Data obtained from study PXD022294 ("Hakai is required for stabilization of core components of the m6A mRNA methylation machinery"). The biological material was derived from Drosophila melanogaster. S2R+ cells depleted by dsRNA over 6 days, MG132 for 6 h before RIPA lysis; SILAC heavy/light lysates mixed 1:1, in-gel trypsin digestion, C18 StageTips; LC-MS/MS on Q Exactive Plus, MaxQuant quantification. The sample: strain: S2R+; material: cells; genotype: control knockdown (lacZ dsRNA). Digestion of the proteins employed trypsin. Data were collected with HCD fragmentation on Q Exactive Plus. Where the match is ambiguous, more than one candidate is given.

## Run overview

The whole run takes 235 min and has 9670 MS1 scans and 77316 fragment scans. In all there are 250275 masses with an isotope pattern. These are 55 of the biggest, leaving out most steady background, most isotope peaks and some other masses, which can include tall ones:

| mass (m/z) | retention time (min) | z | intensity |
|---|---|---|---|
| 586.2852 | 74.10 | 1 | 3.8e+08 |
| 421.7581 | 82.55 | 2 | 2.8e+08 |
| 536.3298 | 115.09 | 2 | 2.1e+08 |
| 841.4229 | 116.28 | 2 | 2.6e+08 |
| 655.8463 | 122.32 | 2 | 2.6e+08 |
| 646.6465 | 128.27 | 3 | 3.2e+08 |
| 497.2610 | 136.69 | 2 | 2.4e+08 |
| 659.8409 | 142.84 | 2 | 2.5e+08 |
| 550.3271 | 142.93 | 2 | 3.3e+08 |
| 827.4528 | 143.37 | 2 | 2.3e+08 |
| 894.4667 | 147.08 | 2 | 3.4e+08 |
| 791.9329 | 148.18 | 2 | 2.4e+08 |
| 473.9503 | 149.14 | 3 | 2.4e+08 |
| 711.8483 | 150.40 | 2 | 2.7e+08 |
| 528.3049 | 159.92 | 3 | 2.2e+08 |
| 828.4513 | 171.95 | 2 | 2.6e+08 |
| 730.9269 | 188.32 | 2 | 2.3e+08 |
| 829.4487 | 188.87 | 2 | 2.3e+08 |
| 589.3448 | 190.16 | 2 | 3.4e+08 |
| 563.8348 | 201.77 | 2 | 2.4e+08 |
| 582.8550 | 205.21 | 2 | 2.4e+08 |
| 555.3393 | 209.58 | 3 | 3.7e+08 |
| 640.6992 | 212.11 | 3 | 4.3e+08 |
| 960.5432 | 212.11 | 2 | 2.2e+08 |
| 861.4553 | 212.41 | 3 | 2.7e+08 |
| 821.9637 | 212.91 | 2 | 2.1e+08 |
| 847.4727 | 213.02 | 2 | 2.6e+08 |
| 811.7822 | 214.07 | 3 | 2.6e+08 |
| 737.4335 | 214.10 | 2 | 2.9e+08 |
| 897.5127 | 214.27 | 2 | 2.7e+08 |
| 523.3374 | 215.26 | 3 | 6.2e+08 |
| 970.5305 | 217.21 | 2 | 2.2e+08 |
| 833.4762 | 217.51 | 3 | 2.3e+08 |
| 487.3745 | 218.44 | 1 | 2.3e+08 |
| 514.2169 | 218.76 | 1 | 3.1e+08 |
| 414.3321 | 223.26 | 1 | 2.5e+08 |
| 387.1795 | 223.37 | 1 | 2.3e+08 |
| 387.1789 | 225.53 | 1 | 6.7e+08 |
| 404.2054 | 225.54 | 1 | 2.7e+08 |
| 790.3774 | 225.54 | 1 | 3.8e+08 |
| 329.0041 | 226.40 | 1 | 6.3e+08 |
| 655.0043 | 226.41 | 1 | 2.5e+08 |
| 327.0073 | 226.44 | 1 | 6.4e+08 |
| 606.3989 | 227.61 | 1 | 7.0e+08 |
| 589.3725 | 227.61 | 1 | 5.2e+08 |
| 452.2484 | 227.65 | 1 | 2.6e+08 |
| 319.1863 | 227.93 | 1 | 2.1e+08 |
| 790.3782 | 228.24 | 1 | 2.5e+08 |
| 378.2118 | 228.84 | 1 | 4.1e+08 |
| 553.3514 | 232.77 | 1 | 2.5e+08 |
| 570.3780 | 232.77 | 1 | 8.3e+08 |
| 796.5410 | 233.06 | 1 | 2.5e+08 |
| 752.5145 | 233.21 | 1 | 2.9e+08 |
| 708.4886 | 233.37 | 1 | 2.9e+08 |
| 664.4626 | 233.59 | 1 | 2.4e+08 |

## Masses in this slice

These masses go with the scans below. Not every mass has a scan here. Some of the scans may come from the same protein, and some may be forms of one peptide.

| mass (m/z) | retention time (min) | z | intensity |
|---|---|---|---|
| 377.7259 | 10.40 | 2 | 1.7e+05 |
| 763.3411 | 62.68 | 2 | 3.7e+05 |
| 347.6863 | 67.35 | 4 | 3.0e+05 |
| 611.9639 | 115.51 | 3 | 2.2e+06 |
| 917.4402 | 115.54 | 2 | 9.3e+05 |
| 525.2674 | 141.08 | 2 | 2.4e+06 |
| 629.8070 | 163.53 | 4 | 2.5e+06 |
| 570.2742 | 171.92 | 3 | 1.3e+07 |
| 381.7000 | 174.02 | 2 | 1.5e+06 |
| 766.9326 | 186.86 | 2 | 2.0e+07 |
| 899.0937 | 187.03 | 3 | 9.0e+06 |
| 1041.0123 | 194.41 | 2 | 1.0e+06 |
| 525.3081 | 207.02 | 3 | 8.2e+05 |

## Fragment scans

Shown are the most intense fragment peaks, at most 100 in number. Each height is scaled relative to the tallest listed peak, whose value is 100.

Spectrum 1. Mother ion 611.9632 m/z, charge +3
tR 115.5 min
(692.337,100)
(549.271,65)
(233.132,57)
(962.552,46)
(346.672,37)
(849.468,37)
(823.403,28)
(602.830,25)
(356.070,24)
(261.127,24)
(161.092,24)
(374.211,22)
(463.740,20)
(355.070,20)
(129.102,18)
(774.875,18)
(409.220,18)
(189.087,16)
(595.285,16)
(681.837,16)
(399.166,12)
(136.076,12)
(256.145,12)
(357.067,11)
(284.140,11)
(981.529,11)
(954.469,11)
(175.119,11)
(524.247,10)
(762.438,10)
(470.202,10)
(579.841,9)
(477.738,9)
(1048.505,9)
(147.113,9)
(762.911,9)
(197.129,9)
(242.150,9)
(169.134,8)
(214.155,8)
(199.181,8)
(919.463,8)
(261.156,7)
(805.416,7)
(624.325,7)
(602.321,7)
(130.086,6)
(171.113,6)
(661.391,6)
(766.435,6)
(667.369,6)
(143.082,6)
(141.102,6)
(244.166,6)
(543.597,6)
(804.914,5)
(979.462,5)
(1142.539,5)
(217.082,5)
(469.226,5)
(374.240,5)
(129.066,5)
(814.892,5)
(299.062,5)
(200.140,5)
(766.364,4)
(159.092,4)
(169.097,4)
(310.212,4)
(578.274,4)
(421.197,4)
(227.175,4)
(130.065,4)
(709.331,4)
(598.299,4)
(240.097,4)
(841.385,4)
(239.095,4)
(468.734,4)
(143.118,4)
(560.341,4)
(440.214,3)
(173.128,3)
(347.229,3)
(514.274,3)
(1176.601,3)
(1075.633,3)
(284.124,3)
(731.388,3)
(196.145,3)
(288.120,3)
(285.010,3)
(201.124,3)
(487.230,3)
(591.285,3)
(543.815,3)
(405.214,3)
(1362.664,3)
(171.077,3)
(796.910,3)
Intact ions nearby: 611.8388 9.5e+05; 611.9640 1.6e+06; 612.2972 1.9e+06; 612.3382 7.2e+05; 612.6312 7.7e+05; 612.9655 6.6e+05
Peptide matches:
  TSPWDAKENLPADYAR, 99%
Protein: Pre-rRNA-processing protein TSR1 homolog (Tsr1, Q9VP47)
Annotation: 136.076 imm. Y | 159.092 imm. W | 161.092 a2 | 171.077 b2-H2O | 175.119 y1 | 189.087 b2 | 284.124 PAD internal | 346.672 y6²⁺ | 399.166 PWD internal | 409.220 y3 | 470.202 PWDA internal | 524.247 y4 | 549.271 y14³⁺ | 595.285 y5 | 598.299 PWDAK internal | 624.325 y11²⁺ | 681.837 y12²⁺ | 692.337 y6 | 766.364 y13-NH3²⁺ | 774.875 y13²⁺ | 805.416 y7 | 814.892 y14-NH3²⁺ | 823.403 y14²⁺ | 919.463 y8 | 1048.505 y9 | 1142.539 b10 | 1176.601 y10 | 1362.664 y12

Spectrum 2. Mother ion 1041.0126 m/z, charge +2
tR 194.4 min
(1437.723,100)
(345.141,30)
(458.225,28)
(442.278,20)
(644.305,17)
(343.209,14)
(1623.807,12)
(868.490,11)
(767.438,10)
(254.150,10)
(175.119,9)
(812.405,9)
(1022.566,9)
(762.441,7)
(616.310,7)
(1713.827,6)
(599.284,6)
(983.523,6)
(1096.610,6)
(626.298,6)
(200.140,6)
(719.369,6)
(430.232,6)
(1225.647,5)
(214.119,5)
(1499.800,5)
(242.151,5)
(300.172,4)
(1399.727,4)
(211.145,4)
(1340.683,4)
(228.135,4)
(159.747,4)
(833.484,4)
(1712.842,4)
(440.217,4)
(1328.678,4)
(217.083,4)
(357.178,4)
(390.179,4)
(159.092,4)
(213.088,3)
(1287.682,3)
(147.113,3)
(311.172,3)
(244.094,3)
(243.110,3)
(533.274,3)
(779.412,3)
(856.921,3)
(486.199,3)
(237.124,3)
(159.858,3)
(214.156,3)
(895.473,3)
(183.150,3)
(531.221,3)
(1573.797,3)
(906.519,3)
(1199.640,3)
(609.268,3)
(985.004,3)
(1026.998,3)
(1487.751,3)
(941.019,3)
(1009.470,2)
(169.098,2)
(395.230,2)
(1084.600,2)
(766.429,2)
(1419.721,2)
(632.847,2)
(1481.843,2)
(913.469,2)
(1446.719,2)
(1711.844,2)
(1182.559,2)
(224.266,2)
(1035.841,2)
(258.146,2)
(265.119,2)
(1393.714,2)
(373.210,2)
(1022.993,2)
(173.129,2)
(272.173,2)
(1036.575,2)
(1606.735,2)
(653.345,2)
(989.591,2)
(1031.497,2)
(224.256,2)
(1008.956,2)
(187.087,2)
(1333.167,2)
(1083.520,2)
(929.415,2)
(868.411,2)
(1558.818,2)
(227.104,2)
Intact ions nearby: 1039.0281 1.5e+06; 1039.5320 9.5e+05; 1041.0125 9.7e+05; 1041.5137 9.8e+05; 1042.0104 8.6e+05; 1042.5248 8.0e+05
Peptide matches:
  TDQLWPDEIDTPLDVPAR, 99%
Protein: Pre-rRNA-processing protein TSR1 homolog (Tsr1, Q9VP47)
Annotation: 159.092 imm. W | 169.098 PA internal | 175.119 y1 | 183.150 PL-CO internal | 211.145 PL internal | 213.088 PD internal | 214.156 QL-CO internal | 217.083 b2 | 242.151 QL internal | 244.094 DQ internal | 300.172 LW internal | 343.209 y3 | 345.141 b3 | 357.178 DQL internal | 430.232 a4 | 440.217 b4-H2O | 442.278 y4 | 458.225 b4 | 616.310 a5 | 626.298 b5-H2O | 644.305 b5 | 719.369 y13²⁺ | 767.438 y7 | 812.405 y14²⁺ | 868.490 y8 | 983.523 y9 | 1096.610 y10 | 1225.647 y11 | 1340.683 y12 | 1419.721 y13-H2O | 1437.723 y13 | 1623.807 y14
Likely interfering peptide: TYGDASSAEYAESILQFTK (2+), giving 147.113 y1 | 265.119 b2 | 395.230 y3 | 1036.575 y9 | 1199.640 y10 | 1328.678 y11

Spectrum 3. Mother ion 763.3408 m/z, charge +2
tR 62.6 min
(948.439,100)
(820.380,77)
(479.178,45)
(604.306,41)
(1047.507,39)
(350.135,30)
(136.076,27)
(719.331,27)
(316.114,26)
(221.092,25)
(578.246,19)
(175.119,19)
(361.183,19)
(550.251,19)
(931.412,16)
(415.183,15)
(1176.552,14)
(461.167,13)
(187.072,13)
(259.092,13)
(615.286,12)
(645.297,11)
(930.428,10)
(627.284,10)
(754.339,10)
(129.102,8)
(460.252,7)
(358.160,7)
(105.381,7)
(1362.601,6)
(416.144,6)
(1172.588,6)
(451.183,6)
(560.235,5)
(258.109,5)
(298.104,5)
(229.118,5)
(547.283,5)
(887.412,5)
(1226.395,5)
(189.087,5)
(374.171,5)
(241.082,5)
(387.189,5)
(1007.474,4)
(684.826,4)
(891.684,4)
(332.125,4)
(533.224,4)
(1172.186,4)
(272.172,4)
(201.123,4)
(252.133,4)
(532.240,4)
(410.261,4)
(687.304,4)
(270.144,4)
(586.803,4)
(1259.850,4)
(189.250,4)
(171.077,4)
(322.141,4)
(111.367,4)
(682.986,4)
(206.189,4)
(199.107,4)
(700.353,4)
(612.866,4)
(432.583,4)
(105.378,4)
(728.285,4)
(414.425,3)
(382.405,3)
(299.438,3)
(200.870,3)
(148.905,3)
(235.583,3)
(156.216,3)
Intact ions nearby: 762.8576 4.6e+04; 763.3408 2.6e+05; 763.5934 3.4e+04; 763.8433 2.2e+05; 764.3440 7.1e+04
Peptide matches:
  YGEEVQTDGSVGER, 99%
Protein: Solute carrier family 35 member B1 homolog (meigo, Q9VDD7)
Annotation: 136.076 imm. Y | 175.119 y1 | 187.072 GE internal | 201.123 EV-CO internal | 221.092 b2 | 229.118 EV internal | 241.082 EE-H2O internal | 259.092 EE internal | 298.104 GEE-H2O internal | 316.114 GEE internal | 322.141 a3 | 332.125 b3-H2O | 350.135 b3 | 358.160 EEV internal | 361.183 y3 | 415.183 GEEV internal | 451.183 a4 | 460.252 y4 | 461.167 b4-H2O | 479.178 b4 | 547.283 y5 | 550.251 a5 | 560.235 b5-H2O | 578.246 b5 | 604.306 y6 | 719.331 y7 | 754.339 precursor-H2O²⁺ | 820.380 y8 | 930.428 y9-H2O | 931.412 y9-NH3 | 948.439 y9 | 1047.507 y10 | 1176.552 y11

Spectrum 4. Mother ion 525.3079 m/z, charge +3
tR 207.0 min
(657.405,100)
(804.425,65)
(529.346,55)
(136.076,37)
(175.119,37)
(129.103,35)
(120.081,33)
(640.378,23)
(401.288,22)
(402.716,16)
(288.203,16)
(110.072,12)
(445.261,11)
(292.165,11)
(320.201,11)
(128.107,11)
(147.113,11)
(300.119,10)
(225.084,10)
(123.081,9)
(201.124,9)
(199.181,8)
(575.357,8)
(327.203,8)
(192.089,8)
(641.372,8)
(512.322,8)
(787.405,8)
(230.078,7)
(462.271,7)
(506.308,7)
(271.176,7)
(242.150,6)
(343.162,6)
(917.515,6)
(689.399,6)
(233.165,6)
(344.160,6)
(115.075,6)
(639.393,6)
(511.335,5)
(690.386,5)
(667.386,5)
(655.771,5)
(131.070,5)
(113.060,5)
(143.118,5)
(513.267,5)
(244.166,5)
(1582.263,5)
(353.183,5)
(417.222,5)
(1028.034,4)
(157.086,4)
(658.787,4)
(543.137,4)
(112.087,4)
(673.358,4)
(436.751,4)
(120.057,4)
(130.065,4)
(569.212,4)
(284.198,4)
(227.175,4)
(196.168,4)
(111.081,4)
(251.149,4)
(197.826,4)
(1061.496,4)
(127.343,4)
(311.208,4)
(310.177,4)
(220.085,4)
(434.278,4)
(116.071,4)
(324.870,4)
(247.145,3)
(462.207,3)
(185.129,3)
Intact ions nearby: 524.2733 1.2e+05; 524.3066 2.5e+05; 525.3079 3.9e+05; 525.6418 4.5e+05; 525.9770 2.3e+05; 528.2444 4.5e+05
Peptide matches:
  YKGLLNDIQQLLR, 98%
Protein: Elongator complex protein 4 (Elp4, Q9VMQ7)
Annotation: 112.087 imm. R-NH3 | 136.076 imm. Y | 175.119 y1 | 199.181 LL-CO internal | 227.175 LL internal | 230.078 ND internal | 242.150 IQ internal | 271.176 y2-NH3 | 284.198 GLL internal | 288.203 y2 | 292.165 b2 | 343.162 LND internal | 401.288 y3 | 402.716 b7²⁺ | 434.278 a4 | 462.271 b4 | 511.335 y4-H2O | 512.322 y4-NH3 | 529.346 y4 | 575.357 b5 | 640.378 y5-NH3 | 657.405 y5 | 689.399 b6 | 787.405 b7-NH3 | 804.425 b7 | 917.515 b8

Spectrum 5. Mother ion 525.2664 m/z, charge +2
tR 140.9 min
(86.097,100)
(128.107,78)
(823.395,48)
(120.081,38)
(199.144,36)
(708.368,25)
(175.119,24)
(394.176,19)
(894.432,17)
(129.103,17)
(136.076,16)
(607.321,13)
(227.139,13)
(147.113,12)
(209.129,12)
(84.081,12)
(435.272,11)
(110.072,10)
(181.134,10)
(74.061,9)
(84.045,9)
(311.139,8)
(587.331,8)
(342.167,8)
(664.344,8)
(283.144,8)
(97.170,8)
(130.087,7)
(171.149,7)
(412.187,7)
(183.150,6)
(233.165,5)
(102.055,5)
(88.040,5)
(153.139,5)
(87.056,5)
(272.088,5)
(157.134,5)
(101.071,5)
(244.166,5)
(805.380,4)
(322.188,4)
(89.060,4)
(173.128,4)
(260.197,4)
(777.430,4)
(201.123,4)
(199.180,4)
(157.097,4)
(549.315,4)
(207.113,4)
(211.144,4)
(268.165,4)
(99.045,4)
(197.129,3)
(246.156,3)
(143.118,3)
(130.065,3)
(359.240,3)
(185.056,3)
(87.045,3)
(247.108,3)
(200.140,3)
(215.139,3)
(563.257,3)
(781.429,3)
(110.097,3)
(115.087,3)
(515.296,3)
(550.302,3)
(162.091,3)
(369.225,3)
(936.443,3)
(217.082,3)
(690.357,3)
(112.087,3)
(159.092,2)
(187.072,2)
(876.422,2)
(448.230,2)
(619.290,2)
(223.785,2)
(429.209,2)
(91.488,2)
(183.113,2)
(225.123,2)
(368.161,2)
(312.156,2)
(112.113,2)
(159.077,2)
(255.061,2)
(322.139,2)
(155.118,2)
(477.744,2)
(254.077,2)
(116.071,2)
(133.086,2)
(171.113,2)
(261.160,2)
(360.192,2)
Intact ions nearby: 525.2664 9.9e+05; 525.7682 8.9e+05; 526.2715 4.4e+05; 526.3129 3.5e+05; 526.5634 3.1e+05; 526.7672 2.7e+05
Peptide matches: not identified

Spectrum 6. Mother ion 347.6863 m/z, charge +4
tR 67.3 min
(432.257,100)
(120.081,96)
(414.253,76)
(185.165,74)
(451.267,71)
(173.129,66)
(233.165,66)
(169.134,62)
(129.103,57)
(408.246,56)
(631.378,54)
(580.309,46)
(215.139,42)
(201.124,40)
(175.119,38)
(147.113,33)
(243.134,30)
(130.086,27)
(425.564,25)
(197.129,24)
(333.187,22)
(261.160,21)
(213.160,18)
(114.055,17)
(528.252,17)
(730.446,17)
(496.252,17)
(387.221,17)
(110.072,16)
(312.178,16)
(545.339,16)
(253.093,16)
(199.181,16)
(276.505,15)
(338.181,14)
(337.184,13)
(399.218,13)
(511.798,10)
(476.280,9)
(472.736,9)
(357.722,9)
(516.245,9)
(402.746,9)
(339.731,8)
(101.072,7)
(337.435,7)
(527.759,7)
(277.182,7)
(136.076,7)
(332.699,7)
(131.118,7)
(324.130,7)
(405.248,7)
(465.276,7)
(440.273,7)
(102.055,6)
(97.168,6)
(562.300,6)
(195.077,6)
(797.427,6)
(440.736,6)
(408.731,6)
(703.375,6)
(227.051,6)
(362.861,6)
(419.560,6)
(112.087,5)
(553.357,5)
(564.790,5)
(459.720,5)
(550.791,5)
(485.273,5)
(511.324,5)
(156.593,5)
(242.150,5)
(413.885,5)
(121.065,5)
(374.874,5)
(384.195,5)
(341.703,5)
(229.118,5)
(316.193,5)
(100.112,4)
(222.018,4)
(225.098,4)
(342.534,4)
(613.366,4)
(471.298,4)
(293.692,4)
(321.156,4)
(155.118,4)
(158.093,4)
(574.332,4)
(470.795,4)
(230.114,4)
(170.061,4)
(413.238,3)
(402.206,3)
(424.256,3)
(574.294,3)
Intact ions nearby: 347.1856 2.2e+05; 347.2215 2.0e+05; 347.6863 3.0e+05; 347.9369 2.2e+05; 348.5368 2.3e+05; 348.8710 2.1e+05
Peptide matches:
  [Acetyl]-ADHAFHRPGPLK, 99%
Protein: Pre-rRNA-processing protein TSR1 homolog (Tsr1, Q9VP47)
Annotation: 110.072 imm. H | 112.087 imm. R-NH3 | 114.055 b1 | 120.081 imm. F | 129.103 y1-H2O | 130.086 y1-NH3 | 147.113 y1 | 387.221 y10³⁺ | 402.746 y7²⁺ | 425.564 y11³⁺ | 476.280 y8²⁺ | 511.324 y5 | 511.798 y9²⁺ | 516.245 b9²⁺

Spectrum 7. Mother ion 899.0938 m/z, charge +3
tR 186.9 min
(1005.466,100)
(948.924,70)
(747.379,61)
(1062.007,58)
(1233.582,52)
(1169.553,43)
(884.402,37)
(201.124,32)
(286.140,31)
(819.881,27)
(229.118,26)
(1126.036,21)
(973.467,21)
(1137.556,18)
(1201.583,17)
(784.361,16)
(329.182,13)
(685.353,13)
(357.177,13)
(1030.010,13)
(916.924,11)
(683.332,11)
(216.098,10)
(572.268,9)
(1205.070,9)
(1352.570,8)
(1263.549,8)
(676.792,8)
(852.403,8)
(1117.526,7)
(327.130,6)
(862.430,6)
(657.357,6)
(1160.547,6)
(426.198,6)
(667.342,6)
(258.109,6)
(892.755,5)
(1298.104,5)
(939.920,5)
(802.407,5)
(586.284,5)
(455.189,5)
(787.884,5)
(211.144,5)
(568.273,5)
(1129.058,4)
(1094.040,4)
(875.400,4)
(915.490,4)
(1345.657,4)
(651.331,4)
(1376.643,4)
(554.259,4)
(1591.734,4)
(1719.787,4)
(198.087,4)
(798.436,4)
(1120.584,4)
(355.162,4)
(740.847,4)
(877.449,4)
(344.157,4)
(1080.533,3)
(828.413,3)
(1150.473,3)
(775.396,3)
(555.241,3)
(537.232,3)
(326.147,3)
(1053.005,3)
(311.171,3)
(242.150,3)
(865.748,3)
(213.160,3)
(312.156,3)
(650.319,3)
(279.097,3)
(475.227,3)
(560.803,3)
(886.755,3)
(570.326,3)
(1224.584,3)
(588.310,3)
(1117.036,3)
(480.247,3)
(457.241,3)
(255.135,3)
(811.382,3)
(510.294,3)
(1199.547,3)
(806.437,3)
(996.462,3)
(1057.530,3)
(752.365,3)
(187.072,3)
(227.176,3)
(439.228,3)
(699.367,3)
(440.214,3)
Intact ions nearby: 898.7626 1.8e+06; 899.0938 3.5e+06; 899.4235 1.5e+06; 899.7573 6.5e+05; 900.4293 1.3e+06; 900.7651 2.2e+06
Peptide matches: not identified

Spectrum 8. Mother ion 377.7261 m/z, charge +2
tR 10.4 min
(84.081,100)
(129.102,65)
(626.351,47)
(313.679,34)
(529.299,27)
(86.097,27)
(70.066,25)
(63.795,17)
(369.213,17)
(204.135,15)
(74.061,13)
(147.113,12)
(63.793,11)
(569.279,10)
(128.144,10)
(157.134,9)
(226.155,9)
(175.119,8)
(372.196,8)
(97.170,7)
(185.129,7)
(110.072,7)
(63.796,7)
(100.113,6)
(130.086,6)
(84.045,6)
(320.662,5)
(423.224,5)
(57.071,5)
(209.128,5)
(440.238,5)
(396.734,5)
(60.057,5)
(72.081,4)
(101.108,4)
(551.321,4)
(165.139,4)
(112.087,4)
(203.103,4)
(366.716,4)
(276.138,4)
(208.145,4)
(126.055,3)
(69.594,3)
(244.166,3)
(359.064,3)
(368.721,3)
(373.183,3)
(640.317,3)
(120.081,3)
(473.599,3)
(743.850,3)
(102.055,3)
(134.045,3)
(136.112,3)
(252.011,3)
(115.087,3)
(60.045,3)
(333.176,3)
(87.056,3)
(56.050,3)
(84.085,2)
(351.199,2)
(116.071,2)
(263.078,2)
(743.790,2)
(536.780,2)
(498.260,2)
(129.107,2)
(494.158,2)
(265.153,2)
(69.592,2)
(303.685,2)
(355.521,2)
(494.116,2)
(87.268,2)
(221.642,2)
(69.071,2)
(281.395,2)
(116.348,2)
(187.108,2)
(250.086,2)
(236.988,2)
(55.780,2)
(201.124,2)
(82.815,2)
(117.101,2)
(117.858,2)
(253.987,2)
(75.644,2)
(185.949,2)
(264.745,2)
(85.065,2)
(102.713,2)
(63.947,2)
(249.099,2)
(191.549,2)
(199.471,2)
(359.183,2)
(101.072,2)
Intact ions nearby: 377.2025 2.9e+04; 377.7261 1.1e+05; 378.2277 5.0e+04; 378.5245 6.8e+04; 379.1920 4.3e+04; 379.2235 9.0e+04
Peptide matches:
  KPPVEGK, 95%
Protein: Solute carrier family 35 member B1 homolog (meigo, Q9VDD7)
Annotation: 70.066 imm. P | 72.081 imm. V | 84.045 imm. E-H2O | 84.081 imm. K-NH3 | 101.108 a1 | 102.055 imm. E | 129.102 y1-H2O | 130.086 y1-NH3 | 147.113 y1 | 187.108 y2-NH3 | 204.135 y2 | 208.145 b2-H2O | 209.128 b2-NH3 | 226.155 b2 | 265.153 y5²⁺ | 313.679 y6²⁺ | 333.176 y3 | 368.721 precursor-H2O²⁺ | 369.213 precursor-NH3²⁺ | 423.224 PPVE internal | 529.299 y5 | 551.321 b5 | 626.351 y6

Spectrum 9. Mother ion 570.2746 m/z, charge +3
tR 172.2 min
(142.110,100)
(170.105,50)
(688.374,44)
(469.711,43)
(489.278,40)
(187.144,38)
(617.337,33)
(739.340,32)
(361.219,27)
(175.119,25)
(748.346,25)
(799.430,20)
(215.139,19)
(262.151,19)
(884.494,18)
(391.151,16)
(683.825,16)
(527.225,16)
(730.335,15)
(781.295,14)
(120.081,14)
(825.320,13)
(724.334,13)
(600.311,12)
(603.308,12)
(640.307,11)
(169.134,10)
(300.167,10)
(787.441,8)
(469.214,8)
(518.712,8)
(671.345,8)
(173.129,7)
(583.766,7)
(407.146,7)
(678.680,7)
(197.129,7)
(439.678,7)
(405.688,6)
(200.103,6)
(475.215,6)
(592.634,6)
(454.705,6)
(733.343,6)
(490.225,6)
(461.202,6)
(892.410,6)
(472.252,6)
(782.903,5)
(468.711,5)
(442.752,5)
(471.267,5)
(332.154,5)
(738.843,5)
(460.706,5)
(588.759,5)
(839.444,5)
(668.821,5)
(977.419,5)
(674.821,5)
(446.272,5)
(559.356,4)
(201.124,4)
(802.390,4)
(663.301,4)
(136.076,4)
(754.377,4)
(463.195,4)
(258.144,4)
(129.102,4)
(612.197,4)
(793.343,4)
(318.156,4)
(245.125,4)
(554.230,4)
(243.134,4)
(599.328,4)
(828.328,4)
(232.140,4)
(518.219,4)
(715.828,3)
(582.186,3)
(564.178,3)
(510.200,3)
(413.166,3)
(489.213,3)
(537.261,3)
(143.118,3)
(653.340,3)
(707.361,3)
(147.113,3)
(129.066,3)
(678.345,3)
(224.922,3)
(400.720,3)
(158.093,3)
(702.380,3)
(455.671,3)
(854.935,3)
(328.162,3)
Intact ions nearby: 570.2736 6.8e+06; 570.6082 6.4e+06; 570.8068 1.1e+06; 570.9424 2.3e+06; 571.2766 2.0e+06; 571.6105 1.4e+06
Peptide matches: unassigned

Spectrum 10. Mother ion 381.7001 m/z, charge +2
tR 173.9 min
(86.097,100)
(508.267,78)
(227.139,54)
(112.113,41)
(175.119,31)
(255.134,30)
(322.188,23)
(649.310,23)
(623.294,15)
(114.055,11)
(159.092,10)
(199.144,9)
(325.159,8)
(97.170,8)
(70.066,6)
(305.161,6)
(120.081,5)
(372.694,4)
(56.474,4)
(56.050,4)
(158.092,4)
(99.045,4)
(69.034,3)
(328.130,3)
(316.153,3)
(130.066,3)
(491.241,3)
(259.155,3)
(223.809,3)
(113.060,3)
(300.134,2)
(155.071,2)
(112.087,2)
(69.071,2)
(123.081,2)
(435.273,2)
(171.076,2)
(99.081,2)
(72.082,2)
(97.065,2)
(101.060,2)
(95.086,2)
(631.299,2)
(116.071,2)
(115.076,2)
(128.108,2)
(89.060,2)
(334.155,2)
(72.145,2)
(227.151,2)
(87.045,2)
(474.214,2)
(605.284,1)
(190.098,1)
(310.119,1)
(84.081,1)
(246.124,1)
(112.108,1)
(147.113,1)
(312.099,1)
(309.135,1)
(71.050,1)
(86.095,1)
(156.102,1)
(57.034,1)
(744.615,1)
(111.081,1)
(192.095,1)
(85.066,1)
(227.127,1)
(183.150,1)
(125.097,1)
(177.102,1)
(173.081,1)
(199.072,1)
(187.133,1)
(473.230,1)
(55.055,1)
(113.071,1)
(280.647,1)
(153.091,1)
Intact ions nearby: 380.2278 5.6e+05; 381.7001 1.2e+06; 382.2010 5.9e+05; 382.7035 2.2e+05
Peptide matches: unknown

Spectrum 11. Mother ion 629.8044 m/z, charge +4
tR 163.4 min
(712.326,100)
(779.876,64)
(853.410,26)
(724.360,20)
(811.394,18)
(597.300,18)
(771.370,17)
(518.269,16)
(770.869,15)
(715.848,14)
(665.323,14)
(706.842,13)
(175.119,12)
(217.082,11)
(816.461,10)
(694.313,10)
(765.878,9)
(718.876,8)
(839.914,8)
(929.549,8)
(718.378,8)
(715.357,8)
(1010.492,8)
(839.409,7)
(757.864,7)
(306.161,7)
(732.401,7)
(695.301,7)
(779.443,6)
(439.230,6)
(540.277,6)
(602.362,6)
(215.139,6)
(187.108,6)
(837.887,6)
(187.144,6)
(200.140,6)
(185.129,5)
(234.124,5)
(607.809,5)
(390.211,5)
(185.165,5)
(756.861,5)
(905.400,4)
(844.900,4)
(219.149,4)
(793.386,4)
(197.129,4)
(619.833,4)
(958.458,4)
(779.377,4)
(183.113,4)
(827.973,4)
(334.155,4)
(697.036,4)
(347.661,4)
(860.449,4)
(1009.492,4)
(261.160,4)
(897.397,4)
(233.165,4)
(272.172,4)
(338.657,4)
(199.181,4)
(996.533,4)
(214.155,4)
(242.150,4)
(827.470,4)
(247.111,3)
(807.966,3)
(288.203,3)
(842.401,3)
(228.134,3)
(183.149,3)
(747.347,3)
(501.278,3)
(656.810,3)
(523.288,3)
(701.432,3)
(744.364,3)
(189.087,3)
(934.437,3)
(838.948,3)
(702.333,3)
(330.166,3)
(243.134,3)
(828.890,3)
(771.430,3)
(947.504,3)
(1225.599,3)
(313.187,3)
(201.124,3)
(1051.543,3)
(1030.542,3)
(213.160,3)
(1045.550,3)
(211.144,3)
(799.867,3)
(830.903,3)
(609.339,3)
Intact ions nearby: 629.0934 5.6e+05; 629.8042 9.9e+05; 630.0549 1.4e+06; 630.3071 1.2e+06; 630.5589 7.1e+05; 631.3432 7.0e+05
Peptide matches: none found

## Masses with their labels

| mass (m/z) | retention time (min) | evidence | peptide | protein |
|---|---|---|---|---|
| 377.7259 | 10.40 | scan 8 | KPPVEGK | meigo |
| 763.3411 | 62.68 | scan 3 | YGEEVQTDGSVGER | meigo |
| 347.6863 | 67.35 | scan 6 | [Acetyl]-ADHAFHRPGPLK | Tsr1 |
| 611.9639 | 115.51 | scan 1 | TSPWDAKENLPADYAR | Tsr1 |
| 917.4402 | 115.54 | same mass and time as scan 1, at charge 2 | TSPWDAKENLPADYAR | Tsr1 |
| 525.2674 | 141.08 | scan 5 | unknown | - |
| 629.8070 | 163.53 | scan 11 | unknown | - |
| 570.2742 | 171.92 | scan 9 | unknown | - |
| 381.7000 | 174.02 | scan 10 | unknown | - |
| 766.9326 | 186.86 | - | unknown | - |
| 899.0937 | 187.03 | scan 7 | unknown | - |
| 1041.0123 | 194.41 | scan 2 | TDQLWPDEIDTPLDVPAR | Tsr1 |
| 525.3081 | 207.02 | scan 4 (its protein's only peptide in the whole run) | YKGLLNDIQQLLR | Elp4 (rests on one peptide) |

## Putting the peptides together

- Scans 1, 2 and 6: 3 peptides of Pre-rRNA-processing protein TSR1 homolog (Tsr1, Q9VP47). These scans cover residues 2-13, 485-502 and 516-531 of its 814 residues.
- Scans 3 and 8: 2 peptides of Solute carrier family 35 member B1 homolog (meigo, Q9VDD7). These scans cover residues 35-48 and 323-329 of its 338 residues.